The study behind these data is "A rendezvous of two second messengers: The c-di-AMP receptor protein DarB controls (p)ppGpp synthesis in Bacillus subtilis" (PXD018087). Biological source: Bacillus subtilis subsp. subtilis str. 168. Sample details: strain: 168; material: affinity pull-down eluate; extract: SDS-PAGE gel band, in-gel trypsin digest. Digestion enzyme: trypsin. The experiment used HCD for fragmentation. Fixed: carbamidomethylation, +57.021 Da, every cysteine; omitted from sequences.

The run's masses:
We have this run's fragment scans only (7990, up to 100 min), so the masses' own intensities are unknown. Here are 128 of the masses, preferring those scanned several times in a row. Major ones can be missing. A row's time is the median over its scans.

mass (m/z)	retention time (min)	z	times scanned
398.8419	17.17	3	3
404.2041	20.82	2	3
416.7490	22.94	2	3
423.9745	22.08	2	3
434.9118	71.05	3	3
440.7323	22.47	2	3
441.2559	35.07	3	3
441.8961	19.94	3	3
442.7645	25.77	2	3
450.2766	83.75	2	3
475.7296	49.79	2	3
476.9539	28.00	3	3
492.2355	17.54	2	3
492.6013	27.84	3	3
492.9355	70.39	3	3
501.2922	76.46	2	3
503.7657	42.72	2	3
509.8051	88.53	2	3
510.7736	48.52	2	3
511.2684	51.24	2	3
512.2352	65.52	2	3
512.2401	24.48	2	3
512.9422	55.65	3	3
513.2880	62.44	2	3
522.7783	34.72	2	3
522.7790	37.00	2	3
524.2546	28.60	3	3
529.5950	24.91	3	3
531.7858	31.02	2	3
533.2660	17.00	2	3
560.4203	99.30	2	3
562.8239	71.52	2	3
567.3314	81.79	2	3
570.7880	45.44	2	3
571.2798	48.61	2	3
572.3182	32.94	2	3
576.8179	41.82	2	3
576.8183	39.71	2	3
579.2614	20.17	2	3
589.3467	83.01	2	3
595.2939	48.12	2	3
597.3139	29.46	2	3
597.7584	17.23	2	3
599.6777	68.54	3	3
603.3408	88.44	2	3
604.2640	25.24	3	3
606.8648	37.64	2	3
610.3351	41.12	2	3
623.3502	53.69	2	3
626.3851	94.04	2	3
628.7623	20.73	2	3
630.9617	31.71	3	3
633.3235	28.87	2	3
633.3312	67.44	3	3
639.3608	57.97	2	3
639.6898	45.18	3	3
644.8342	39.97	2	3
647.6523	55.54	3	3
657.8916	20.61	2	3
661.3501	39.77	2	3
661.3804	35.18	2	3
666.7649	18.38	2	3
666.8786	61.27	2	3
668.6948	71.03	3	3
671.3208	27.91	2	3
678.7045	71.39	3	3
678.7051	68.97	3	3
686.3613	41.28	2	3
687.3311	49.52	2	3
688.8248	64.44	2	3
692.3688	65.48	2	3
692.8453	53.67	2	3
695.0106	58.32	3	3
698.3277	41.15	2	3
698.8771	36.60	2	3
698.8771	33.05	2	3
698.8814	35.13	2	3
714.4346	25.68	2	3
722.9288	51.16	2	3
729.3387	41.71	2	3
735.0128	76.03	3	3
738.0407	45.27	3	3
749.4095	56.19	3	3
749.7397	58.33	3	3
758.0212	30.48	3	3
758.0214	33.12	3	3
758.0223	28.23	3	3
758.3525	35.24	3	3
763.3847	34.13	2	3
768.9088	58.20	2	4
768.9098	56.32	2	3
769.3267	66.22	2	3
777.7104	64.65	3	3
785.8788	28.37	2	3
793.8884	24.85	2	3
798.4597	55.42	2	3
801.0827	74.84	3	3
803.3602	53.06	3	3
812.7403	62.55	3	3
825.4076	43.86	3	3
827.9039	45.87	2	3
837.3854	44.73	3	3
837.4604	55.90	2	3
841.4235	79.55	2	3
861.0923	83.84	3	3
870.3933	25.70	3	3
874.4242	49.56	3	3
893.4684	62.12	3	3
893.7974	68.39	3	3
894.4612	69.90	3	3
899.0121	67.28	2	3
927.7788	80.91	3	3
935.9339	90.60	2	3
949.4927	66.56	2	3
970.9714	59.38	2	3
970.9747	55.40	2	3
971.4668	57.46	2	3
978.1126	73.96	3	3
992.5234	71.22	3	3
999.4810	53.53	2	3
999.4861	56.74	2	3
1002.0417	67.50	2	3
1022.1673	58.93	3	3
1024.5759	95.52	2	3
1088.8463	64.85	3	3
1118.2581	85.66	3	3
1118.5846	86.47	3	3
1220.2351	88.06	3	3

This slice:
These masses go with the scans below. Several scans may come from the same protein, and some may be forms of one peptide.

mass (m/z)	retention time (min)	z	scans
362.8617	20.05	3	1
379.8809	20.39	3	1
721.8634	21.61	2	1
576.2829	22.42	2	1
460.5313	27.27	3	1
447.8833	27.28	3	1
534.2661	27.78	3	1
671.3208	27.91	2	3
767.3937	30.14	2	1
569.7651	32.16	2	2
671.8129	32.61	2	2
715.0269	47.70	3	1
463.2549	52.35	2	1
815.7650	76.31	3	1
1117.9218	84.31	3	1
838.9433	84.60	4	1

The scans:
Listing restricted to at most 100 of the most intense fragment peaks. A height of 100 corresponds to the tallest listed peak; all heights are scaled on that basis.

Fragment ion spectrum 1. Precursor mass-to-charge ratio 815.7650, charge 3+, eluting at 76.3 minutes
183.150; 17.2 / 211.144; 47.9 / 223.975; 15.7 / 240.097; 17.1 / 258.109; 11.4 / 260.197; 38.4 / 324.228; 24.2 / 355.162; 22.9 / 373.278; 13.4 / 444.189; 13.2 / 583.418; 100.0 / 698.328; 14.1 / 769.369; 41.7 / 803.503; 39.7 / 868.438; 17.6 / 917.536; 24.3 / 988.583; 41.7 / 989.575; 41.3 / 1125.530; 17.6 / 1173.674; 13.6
Assigned peaks:
* 260.197 = y2
* 373.278 = y3
* 583.418 = y5
* 803.503 = y7
* 917.536 = y8
* 988.583 = y9
* 1173.674 = y11
* 355.162 = b4
* 698.328 = b7
* 769.369 = b8
* 868.438 = b9
* 1125.530 = b11
* 183.150 = PI-CO internal
* 211.144 = PI internal
* 240.097 = EQ-H2O internal
* 258.109 = EQ internal
* 324.228 = PII internal
What it could be: {"GPAETLEAVEQFGQANGYPIIIK": "99%"}
From: Pyruvate carboxylase (pyc, Q9KWU4)

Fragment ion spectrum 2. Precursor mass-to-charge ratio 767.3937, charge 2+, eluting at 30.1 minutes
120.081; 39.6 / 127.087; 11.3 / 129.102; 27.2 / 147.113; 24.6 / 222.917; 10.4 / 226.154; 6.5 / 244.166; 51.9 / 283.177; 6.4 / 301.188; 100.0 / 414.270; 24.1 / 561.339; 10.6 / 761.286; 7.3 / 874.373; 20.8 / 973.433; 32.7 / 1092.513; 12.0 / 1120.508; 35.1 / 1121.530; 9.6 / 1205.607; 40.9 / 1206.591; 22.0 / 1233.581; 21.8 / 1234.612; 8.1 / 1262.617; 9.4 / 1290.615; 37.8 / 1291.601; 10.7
Assigned peaks:
* 147.113 = y1
* 244.166 = y2
* 301.188 = y3
* 414.270 = y4
* 561.339 = y5
* 761.286 = b6
* 874.373 = b7
* 973.433 = b8
* 1120.508 = b9
* 1233.581 = b10
* 1290.615 = b11
* 129.102 = y1-H2O
* 226.154 = y2-H2O
* 283.177 = y3-H2O
* 1092.513 = a9
* 1262.617 = a11
* 120.081 = immonium F
What it could be: {"RCEEEGIVFIGPK": "99%"}
From: Pyruvate carboxylase (pyc, Q9KWU4)

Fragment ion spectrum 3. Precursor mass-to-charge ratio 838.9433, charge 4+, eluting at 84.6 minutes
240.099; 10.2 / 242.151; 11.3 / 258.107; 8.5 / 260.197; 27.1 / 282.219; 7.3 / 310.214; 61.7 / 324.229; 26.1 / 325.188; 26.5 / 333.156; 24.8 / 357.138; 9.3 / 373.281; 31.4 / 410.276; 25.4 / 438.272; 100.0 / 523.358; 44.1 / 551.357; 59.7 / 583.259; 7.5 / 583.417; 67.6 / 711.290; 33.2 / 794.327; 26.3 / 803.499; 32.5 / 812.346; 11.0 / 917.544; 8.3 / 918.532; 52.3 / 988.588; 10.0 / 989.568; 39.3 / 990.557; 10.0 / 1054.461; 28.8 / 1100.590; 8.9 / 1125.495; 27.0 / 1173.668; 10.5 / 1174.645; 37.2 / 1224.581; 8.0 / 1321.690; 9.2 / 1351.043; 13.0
Against scan 1, the neutral mass is about 907.47 Da heavier. Recurring here: that scan's y2, y3, y5 and y7.
Assigned peaks:
* 260.197 = y2
* 373.281 = y3
* 583.417 = y5
* 803.499 = y7
* 918.532 = y8
* 989.568 = y9
* 1174.645 = y11
* 242.151 = b3
* 438.272 = b5
* 551.357 = b6
* 1100.590 = y10-NH3
* 410.276 = a5
* 523.358 = a6
* 240.099 = EQ-H2O internal
* 258.107 = EQ internal
* 310.214 = IPV internal
* 324.229 = PII internal
* 333.156 = QFG internal
* 357.138 = PGSD internal
What it could be: {"AGIPVIPGSDGPAETLEAVEQFGQAN(deam)GYPIIIK": "90%"}
From: Pyruvate carboxylase (pyc, Q9KWU4)

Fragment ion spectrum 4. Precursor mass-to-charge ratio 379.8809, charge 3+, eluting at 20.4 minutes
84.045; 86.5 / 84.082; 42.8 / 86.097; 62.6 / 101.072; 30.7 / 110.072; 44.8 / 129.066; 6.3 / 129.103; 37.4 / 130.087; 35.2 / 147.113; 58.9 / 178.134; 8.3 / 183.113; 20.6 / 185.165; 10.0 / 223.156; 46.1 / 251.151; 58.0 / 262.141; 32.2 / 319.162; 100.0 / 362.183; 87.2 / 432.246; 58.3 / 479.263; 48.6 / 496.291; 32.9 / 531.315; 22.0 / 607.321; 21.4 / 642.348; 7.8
Assigned peaks:
* 147.113 = y1
* 262.141 = y2
* 319.162 = y3
* 432.246 = y4
* 531.315 = y5
* 251.151 = b2
* 479.263 = b4
* 607.321 = b5
* 129.103 = y1-H2O
* 130.087 = y1-NH3
* 642.348 = y6-NH3
* 362.183 = b3-H2O
* 223.156 = a2
* 84.045 = immonium E-H2O
* 84.082 = immonium K-NH3
* 86.097 = immonium L/I
* 101.072 = immonium Q
* 110.072 = immonium H
What it could be: {"HIEVQVIGDK": "99%"}
From: Pyruvate carboxylase (pyc, Q9KWU4)

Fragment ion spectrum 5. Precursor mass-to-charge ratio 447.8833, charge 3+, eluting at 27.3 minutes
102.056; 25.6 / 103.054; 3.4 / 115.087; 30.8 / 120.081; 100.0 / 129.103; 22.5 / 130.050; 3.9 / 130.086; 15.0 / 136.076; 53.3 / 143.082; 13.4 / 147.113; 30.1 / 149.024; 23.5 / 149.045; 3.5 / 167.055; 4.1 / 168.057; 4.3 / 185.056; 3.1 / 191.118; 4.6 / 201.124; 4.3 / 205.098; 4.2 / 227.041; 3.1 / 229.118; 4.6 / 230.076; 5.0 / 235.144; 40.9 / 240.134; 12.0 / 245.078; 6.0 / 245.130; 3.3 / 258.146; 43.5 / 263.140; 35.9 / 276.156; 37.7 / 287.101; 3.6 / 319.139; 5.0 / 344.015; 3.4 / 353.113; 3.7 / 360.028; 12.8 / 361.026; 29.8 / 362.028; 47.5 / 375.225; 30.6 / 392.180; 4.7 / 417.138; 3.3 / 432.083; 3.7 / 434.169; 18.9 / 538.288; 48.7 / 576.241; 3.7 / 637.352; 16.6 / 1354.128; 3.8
Assigned peaks:
* 147.113 = y1
* 276.156 = y2
* 375.225 = y3
* 538.288 = y4
* 637.352 = y5
* 143.082 = b2
* 576.241 = b6
* 129.103 = y1-H2O
* 130.086 = y1-NH3
* 258.146 = y2-H2O
* 115.087 = a2
* 201.124 = EV-CO internal
* 205.098 = FG internal
* 229.118 = EV internal
* 230.076 = ND internal
* 235.144 = VY-CO internal
* 245.078 = DE internal
* 263.140 = VY internal
* 287.101 = GND internal
* 319.139 = FGN internal
* 392.180 = EVY internal
* 434.169 = FGND internal
* 102.056 = immonium E
* 120.081 = immonium F
* 136.076 = immonium Y
What it could be: {"AAFGNDEVYVEK": "99%"}
From: Pyruvate carboxylase (pyc, Q9KWU4)

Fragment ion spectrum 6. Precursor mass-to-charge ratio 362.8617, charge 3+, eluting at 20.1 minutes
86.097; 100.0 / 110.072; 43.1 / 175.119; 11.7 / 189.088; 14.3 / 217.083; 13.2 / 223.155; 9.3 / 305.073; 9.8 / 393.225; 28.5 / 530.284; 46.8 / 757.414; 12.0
Assigned peaks:
* 175.119 = y1
* 393.225 = y3
* 530.284 = y4
* 757.414 = y6
* 189.088 = SE-CO internal
* 217.083 = SE internal
* 86.097 = immonium L/I
* 110.072 = immonium H
What it could be: {"LSENIHFAR": "99%"}
From: Pyruvate carboxylase (pyc, Q9KWU4)

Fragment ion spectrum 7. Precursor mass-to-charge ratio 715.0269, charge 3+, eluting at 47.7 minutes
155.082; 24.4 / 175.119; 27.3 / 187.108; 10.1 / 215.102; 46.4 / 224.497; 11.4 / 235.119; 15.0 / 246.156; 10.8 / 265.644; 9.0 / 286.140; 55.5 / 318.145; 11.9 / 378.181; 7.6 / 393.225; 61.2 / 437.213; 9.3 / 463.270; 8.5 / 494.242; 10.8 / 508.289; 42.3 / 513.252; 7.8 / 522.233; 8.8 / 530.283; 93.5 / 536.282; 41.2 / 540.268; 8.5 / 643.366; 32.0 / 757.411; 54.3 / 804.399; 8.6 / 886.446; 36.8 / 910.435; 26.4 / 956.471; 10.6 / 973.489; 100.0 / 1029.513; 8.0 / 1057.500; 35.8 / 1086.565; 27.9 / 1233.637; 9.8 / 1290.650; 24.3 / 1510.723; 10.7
Compared with scan 6, this peptide measures about 1056.50 Da heavier. Recurring here: scan 6's y1, y3, y4 and y6.
Assigned peaks:
* 175.119 = y1
* 246.156 = y2
* 393.225 = y3
* 530.283 = y4
* 265.644 = y4^2+
* 643.366 = y5
* 757.411 = y6
* 886.446 = y7
* 973.489 = y8
* 1086.565 = y9
* 1233.637 = y10
* 1290.650 = y11
* 1510.723 = y13
* 804.399 = y14^2+
* 215.102 = b2
* 286.140 = b3
* 536.282 = b5
* 910.435 = b9
* 1057.500 = b10
* 513.252 = y4-NH3
* 956.471 = y8-NH3
* 187.108 = a2
* 508.289 = a5
* 1029.513 = a10
* 155.082 = PG internal
* 235.119 = HP internal
* 318.145 = PGY internal
* 437.213 = DAIH internal
* 522.233 = PGYGF internal
What it could be: {"VDAIHPGYGFLSENIHFAR": "90%"}
From: Pyruvate carboxylase (pyc, Q9KWU4)

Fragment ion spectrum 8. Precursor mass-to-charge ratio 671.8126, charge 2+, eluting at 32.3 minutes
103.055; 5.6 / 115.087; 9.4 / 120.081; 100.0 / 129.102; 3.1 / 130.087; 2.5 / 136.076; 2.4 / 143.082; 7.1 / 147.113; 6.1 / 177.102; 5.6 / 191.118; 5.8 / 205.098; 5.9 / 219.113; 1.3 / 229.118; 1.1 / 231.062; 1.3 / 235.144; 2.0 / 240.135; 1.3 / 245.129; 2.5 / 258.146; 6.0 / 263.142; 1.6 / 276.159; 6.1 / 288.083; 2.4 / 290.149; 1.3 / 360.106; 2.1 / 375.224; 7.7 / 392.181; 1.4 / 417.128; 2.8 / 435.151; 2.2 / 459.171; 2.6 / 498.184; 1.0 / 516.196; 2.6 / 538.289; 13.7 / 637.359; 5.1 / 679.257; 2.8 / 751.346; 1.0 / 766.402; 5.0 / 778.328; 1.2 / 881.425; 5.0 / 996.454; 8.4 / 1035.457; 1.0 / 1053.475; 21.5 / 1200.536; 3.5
Compared with scan 5, this peptide measures about 0.98 Da heavier. Recurring here: scan 5's b2, y1, y2, y3, y4 and y5.
Assigned peaks:
* 147.113 = y1
* 276.159 = y2
* 375.224 = y3
* 538.289 = y4
* 637.359 = y5
* 766.402 = y6
* 881.425 = y7
* 996.454 = y8
* 1053.475 = y9
* 1200.536 = y10
* 143.082 = b2
* 290.149 = b3
* 129.102 = y1-H2O
* 130.087 = y1-NH3
* 258.146 = y2-H2O
* 1035.457 = y9-H2O
* 115.087 = a2
* 177.102 = FG-CO internal
* 191.118 = AF-CO internal
* 205.098 = FG internal
* 219.113 = AF internal
* 229.118 = EV internal
* 231.062 = N(deam)D internal
* 288.083 = GN(deam)D internal
* 360.106 = N(deam)DE internal
* 392.181 = EVY internal
* 417.128 = GN(deam)DE internal
* 435.151 = FGN(deam)D internal
* 459.171 = N(deam)DEV internal
* 120.081 = immonium F
* 136.076 = immonium Y
What it could be: {"AAFGN(deam)DEVYVEK": "99%"}
From: Pyruvate carboxylase (pyc, Q9KWU4)

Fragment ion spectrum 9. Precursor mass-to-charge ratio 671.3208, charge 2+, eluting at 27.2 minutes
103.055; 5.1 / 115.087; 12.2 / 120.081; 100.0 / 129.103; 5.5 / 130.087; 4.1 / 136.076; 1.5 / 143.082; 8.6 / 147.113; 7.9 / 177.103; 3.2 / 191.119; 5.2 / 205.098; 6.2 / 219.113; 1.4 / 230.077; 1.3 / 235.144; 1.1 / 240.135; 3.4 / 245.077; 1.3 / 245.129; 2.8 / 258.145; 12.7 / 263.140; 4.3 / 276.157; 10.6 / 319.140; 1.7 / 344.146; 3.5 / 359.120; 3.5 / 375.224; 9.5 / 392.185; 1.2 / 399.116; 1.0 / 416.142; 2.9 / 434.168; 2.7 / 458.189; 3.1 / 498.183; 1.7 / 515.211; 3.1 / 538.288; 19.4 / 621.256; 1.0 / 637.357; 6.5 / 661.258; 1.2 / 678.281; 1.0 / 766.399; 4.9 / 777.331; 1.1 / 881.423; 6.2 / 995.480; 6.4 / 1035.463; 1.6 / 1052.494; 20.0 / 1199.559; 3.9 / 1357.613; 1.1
Same neutral mass as scan 5, in a different charge state and at about the same time. The peaks in common include scan 5's b2, y1, y2, y3, y4 and y5.
Assigned peaks:
* 147.113 = y1
* 276.157 = y2
* 375.224 = y3
* 538.288 = y4
* 637.357 = y5
* 766.399 = y6
* 881.423 = y7
* 995.480 = y8
* 1052.494 = y9
* 1199.559 = y10
* 143.082 = b2
* 129.103 = y1-H2O
* 130.087 = y1-NH3
* 258.145 = y2-H2O
* 1035.463 = y9-NH3
* 115.087 = a2
* 177.103 = FG-CO internal
* 191.119 = AF-CO internal
* 205.098 = FG internal
* 219.113 = AF internal
* 230.077 = ND internal
* 235.144 = VY-CO internal
* 245.077 = DE internal
* 263.140 = VY internal
* 319.140 = FGN internal
* 344.146 = DEV internal
* 359.120 = NDE internal
* 392.185 = EVY internal
* 416.142 = GNDE internal
* 434.168 = FGND internal
* 458.189 = NDEV internal
* 120.081 = immonium F
* 136.076 = immonium Y
What it could be: {"AAFGNDEVYVEK": "99%"}
From: Pyruvate carboxylase (pyc, Q9KWU4)

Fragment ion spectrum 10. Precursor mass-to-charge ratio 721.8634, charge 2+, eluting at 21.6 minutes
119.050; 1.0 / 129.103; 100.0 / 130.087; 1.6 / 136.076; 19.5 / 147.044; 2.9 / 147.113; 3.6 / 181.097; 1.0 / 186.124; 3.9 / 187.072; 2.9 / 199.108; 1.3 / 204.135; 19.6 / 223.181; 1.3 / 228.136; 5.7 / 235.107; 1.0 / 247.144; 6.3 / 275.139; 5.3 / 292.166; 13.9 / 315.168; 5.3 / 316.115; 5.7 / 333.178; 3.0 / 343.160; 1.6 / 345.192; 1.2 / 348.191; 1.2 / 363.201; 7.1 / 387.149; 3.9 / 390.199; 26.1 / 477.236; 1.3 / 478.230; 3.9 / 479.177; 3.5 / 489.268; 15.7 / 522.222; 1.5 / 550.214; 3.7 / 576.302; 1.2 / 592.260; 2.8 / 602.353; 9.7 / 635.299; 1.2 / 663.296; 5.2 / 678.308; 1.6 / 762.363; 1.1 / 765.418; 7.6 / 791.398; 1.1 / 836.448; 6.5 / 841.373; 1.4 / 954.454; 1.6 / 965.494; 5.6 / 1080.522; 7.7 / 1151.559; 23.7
Assigned peaks:
* 147.113 = y1
* 204.135 = y2
* 333.178 = y3
* 390.199 = y4
* 489.268 = y5
* 602.353 = y6
* 765.418 = y7
* 836.448 = y8
* 965.494 = y9
* 1080.522 = y10
* 1151.559 = y11
* 292.166 = b2
* 363.201 = b3
* 478.230 = b4
* 678.308 = b6
* 841.373 = b7
* 954.454 = b8
* 129.103 = y1-H2O
* 130.087 = y1-NH3
* 186.124 = y2-H2O
* 315.168 = y3-H2O
* 275.139 = b2-NH3
* 345.192 = b3-H2O
* 187.072 = AD internal
* 235.107 = AY internal
* 316.115 = ADE internal
* 343.160 = VGEG internal
* 348.191 = AYL internal
* 387.149 = ADEA internal
* 477.236 = EAYL internal
* 479.177 = DEAY internal
* 136.076 = immonium Y
What it could be: {"YKADEAYLVGEGK": "99%"}
From: Pyruvate carboxylase (pyc, Q9KWU4)

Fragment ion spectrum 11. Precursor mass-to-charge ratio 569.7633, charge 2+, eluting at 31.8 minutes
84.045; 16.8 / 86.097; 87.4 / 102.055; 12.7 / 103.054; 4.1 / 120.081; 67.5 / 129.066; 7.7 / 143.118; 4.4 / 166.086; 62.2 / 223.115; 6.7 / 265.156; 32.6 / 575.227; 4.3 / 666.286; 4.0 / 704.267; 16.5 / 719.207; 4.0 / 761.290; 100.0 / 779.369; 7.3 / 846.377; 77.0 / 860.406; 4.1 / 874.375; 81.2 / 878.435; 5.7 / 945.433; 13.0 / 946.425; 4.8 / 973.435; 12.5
Relative to scan 2, this peptide measures about 395.26 Da lighter. Recurring here: that scan's b6, b7 and b8.
Assigned peaks:
* 166.086 = y1
* 265.156 = y2
* 575.227 = b4
* 704.267 = b5
* 761.290 = b6
* 874.375 = b7
* 973.435 = b8
* 846.377 = a7
* 84.045 = immonium E-H2O
* 86.097 = immonium L/I
* 102.055 = immonium E
* 120.081 = immonium F
What it could be: {"RCEEEGIVF": "99%"}
From: Pyruvate carboxylase (pyc, Q9KWU4)

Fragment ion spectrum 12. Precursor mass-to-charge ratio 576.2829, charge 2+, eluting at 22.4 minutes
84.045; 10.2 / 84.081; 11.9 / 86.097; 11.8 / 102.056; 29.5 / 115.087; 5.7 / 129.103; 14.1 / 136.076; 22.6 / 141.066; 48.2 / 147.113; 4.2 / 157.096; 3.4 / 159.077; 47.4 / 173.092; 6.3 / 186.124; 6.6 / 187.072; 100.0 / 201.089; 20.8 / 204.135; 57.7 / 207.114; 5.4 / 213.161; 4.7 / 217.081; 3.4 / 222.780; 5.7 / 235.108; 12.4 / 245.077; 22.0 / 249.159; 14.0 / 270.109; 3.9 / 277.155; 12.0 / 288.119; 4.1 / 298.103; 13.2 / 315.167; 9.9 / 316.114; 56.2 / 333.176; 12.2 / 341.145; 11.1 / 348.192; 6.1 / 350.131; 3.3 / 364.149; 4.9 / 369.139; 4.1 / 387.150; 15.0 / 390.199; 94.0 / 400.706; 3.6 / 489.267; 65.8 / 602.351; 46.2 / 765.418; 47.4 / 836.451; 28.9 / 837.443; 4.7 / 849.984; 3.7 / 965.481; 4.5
Relative to scan 10, the neutral mass is about 291.16 Da lighter. Recurring here: scan 10's y1, y2, y3, y4, y5, y6, y7 and y8. Shifted by that mass: scan 10's b4 to 187.072 (b2 here), b6 to 387.150 (b4 here).
Assigned peaks:
* 147.113 = y1
* 204.135 = y2
* 333.176 = y3
* 390.199 = y4
* 489.267 = y5
* 602.351 = y6
* 765.418 = y7
* 836.451 = y8
* 187.072 = b2
* 316.114 = b3
* 387.150 = b4
* 129.103 = y1-H2O
* 186.124 = y2-H2O
* 315.167 = y3-H2O
* 298.103 = b3-H2O
* 369.139 = b4-H2O
* 159.077 = a2
* 288.119 = a3
* 157.096 = VG internal
* 173.092 = EA-CO internal
* 201.089 = EA internal
* 207.114 = AY-CO internal
* 213.161 = LV internal
* 217.081 = DE-CO internal
* 235.108 = AY internal
* 245.077 = DE internal
* 249.159 = YL-CO internal
* 277.155 = YL internal
* 348.192 = AYL internal
* 364.149 = EAY internal
* 84.045 = immonium E-H2O
* 84.081 = immonium K-NH3
* 86.097 = immonium L/I
* 102.056 = immonium E
* 136.076 = immonium Y
What it could be: {"ADEAYLVGEGK": "99%"}
From: Pyruvate carboxylase (pyc, Q9KWU4)

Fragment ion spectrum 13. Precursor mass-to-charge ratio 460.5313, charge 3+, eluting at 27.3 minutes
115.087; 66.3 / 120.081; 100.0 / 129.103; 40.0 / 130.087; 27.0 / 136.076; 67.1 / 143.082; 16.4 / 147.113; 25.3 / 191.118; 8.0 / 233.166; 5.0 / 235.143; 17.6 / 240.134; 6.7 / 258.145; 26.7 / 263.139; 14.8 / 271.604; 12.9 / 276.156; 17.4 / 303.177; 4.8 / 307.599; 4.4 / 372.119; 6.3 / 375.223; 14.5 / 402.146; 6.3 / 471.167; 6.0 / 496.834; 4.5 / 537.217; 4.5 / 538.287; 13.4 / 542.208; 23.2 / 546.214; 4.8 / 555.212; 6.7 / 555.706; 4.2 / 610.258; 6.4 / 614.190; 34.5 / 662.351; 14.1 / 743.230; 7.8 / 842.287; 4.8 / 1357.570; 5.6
Relative to scan 5, this peptide measures about 37.94 Da heavier. Shared peaks include that scan's b2, y1, y2, y3 and y4. Shifted by that mass: that scan's b6 to 614.190.
Assigned peaks:
* 147.113 = y1
* 276.156 = y2
* 375.223 = y3
* 538.287 = y4
* 143.082 = b2
* 614.190 = b6
* 743.230 = b7
* 129.103 = y1-H2O
* 130.087 = y1-NH3
* 258.145 = y2-H2O
* 537.217 = y9-NH3^2+
* 610.258 = y10-H2O^2+
* 115.087 = a2
* 235.143 = VY-CO internal
* 263.139 = VY internal
* 120.081 = immonium F
* 136.076 = immonium Y
What it could be: {"AAFGNDEVYVEK with a calcium ion in place of two protons (+37.947 Da); the site is not settled": "90%"}
From: Pyruvate carboxylase (pyc, Q9KWU4)

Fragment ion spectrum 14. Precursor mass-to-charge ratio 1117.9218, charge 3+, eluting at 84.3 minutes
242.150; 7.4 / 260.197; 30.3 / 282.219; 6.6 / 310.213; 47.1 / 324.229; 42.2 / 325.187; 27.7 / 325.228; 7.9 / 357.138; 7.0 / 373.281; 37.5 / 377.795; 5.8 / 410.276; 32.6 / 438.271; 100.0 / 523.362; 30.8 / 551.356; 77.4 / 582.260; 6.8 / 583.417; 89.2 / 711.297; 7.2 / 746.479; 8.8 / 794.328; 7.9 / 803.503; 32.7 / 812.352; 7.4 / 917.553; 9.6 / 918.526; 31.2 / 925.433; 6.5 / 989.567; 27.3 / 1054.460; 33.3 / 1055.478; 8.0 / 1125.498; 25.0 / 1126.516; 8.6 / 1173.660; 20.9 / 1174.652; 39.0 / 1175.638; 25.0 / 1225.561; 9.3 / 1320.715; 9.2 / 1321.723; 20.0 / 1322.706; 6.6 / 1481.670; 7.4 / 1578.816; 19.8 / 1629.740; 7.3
Compared with scan 3, this peptide measures about 1.00 Da lighter. Shared peaks include that scan's b3, b5, b6, y2, y3, y5 and y7. Shifted by that mass: scan 3's y8 to 917.553, y11 to 1173.660.
Assigned peaks:
* 260.197 = y2
* 373.281 = y3
* 583.417 = y5
* 746.479 = y6
* 803.503 = y7
* 917.553 = y8
* 1173.660 = y11
* 242.150 = b3
* 438.271 = b5
* 551.356 = b6
* 410.276 = a5
* 523.362 = a6
* 310.213 = IPV internal
* 324.229 = PII internal
* 357.138 = PGSD internal
What it could be: {"AGIPVIPGSDGPAETLEAVEQFGQANGYPIIIK": "90%"}
From: Pyruvate carboxylase (pyc, Q9KWU4)

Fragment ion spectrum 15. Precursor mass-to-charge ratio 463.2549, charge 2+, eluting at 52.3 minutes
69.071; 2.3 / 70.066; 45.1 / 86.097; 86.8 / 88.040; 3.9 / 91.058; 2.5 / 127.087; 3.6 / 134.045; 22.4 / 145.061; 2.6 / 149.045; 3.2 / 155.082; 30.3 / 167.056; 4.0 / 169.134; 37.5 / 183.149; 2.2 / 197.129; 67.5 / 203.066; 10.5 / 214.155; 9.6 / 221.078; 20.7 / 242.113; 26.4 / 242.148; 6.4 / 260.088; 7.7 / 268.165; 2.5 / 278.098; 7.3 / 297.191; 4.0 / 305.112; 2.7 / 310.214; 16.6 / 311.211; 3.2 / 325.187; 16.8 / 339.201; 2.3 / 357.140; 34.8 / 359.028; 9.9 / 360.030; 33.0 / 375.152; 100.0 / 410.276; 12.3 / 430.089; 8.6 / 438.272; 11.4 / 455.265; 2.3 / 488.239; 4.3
Assigned peaks:
* 134.045 = y1
* 221.078 = y2
* 278.098 = y3
* 375.152 = y4
* 488.239 = y5
* 242.148 = b3
* 339.201 = b4
* 438.272 = b5
* 203.066 = y2-H2O
* 260.088 = y3-H2O
* 357.140 = y4-H2O
* 214.155 = a3
* 311.211 = a4
* 410.276 = a5
* 127.087 = PG-CO internal
* 145.061 = GS internal
* 155.082 = PG internal
* 169.134 = PV-CO internal
* 197.129 = PV internal
* 242.113 = PGS internal
* 268.165 = GIP internal
* 310.214 = IPV internal
* 70.066 = immonium P
* 86.097 = immonium L/I
* 88.040 = immonium D
What it could be: {"AGIPVIPGSD": "99%"}
From: Pyruvate carboxylase (pyc, Q9KWU4)

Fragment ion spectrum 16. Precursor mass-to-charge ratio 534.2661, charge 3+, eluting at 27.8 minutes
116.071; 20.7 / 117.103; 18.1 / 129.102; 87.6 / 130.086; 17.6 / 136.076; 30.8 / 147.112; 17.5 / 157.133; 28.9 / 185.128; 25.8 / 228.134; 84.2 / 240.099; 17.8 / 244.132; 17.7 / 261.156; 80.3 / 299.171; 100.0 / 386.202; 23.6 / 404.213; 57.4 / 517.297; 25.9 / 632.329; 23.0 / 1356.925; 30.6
Assigned peaks:
* 147.112 = y1
* 261.156 = y2
* 404.213 = y3
* 517.297 = y4
* 632.329 = y5
* 228.134 = b2
* 299.171 = b3
* 129.102 = y1-H2O
* 130.086 = y1-NH3
* 244.132 = y2-NH3
* 386.202 = y3-H2O
* 157.133 = AL-CO internal
* 185.128 = AL internal
What it could be: {"VQALEEANNDLE(me)NK": "90%"}
From: Keratin, type I cytoskeletal 9 (KRT9, P35527, Homo sapiens) (or a close relative), a common contaminant

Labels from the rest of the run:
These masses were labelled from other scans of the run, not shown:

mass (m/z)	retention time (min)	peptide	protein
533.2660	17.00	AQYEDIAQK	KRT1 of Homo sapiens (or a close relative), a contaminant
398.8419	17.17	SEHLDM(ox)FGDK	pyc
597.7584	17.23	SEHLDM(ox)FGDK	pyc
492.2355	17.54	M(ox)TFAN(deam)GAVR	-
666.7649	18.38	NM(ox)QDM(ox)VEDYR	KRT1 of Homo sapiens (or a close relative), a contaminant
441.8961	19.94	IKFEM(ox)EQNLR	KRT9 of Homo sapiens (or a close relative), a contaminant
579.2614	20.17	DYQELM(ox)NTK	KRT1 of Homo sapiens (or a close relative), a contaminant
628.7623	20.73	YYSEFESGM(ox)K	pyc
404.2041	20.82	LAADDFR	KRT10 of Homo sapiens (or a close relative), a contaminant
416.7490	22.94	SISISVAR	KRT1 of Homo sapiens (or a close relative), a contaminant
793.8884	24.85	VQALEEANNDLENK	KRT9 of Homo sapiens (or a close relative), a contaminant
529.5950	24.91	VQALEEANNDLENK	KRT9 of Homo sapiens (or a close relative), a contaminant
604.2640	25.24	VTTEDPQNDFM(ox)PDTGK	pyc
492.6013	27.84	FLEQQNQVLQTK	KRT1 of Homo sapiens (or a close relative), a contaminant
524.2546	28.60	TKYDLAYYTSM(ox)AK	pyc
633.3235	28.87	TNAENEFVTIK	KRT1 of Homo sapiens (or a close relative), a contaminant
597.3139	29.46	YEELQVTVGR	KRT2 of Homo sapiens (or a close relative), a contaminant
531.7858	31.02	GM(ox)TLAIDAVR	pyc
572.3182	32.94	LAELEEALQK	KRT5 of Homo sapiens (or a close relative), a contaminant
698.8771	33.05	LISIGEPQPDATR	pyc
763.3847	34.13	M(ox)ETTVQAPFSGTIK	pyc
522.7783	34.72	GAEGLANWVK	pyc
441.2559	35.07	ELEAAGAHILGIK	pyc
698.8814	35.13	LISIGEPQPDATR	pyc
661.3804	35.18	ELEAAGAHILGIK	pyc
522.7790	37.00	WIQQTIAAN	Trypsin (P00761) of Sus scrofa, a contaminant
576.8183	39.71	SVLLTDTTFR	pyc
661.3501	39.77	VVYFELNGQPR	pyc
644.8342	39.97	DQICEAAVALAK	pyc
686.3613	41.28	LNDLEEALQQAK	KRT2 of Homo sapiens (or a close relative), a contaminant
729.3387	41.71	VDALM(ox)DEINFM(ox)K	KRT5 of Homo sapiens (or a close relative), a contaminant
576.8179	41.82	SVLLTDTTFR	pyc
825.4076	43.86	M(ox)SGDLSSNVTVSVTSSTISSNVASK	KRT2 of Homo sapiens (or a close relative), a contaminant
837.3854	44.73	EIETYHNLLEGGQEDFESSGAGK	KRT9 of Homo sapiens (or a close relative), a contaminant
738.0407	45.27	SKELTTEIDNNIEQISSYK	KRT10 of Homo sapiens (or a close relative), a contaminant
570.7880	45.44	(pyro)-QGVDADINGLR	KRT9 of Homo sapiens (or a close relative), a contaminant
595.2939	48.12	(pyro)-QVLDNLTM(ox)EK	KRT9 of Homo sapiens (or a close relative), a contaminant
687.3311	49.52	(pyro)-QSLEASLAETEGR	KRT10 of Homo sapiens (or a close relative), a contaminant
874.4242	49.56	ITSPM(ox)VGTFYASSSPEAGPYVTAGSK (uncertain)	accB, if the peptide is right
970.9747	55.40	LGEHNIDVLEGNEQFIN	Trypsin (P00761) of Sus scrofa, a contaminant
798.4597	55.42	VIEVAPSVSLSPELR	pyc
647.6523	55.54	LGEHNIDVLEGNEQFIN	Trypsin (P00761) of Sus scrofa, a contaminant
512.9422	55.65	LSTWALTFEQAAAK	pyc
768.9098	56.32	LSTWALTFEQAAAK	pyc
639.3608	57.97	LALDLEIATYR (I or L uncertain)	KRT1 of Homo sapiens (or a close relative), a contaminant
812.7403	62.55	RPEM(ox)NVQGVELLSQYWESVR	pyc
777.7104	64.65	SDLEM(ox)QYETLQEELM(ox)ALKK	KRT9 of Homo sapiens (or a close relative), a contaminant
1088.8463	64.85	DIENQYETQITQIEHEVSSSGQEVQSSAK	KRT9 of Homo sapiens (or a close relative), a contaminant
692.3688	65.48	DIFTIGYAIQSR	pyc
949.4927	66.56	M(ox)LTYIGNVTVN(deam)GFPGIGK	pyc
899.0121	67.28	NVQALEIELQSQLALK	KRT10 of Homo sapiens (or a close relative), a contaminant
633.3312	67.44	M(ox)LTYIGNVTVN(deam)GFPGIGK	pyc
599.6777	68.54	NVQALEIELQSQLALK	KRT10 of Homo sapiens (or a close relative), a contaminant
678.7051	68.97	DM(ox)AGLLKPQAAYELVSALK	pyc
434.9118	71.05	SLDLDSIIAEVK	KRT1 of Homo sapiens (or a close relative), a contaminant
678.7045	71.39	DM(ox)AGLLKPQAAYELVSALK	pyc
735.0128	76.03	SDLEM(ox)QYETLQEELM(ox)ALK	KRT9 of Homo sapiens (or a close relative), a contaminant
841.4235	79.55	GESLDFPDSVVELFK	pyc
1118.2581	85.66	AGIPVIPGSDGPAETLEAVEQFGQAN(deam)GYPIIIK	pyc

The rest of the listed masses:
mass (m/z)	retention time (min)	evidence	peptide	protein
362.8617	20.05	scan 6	LSENIHFAR	pyc
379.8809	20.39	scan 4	HIEVQVIGDK	pyc
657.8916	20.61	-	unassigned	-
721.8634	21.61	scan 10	YKADEAYLVGEGK	pyc
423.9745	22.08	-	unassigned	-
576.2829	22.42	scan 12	ADEAYLVGEGK	pyc
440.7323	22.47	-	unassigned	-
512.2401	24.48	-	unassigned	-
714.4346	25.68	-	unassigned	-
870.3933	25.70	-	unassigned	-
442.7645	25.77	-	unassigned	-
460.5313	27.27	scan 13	AAFGNDEVYVEK and a calcium ion in place of two protons (+37.947 Da), position not fixed by the fragments	pyc
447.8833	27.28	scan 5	AAFGNDEVYVEK	pyc
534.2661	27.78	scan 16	VQALEEANNDLE(me)NK	KRT9 of Homo sapiens (or a close relative), a contaminant
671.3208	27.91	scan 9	AAFGNDEVYVEK	pyc
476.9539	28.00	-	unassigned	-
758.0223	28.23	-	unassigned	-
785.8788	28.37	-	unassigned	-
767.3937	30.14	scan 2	RCEEEGIVFIGPK	pyc
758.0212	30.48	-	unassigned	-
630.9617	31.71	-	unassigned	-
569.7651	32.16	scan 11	RCEEEGIVF	pyc
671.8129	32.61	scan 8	AAFGN(deam)DEVYVEK	pyc
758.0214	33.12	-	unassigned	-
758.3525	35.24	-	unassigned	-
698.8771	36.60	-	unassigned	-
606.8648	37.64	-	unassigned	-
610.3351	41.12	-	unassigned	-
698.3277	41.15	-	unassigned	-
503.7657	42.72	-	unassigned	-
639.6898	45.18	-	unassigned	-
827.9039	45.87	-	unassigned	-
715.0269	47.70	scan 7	VDAIHPGYGFLSENIHFAR	pyc
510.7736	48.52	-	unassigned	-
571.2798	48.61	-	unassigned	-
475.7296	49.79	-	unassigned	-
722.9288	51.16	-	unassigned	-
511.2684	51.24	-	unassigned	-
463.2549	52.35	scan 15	AGIPVIPGSD	pyc
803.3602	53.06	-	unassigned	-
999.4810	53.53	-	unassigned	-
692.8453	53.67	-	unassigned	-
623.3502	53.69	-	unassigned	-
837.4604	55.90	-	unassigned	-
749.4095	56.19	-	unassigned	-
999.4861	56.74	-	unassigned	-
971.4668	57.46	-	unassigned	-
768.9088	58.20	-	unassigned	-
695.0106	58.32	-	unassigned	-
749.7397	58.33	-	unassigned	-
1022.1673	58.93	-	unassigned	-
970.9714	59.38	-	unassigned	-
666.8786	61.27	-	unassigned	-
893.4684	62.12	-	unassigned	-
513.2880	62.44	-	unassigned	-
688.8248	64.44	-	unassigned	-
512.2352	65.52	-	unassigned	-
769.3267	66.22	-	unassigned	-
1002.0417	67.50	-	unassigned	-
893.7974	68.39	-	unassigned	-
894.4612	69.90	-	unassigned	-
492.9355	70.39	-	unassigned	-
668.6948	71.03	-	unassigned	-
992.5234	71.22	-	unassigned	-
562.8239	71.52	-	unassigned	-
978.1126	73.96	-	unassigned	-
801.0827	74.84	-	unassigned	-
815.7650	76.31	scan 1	GPAETLEAVEQFGQANGYPIIIK	pyc
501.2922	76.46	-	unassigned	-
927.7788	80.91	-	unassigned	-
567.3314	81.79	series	likely an ethoxylated polymer, in a series with steps of C2H4O	-
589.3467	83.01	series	likely an ethoxylated polymer, in a series with steps of C2H4O	-
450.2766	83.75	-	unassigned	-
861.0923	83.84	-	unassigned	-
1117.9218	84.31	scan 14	AGIPVIPGSDGPAETLEAVEQFGQANGYPIIIK	pyc
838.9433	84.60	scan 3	AGIPVIPGSDGPAETLEAVEQFGQAN(deam)GYPIIIK	pyc
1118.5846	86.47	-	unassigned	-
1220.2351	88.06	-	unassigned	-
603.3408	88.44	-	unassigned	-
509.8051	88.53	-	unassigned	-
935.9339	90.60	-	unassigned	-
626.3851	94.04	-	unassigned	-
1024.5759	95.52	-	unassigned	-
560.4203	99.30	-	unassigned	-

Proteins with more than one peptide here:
- Scans 1, 2, 3, 4, 5, 6, 7, 8, 9, 10, 11, 12, 13, 14 and 15: 11 peptides of Pyruvate carboxylase (pyc, Q9KWU4). These scans cover residues 47-59, 80-111, 131-163, 195-206 and 213-222 of its 1148 residues.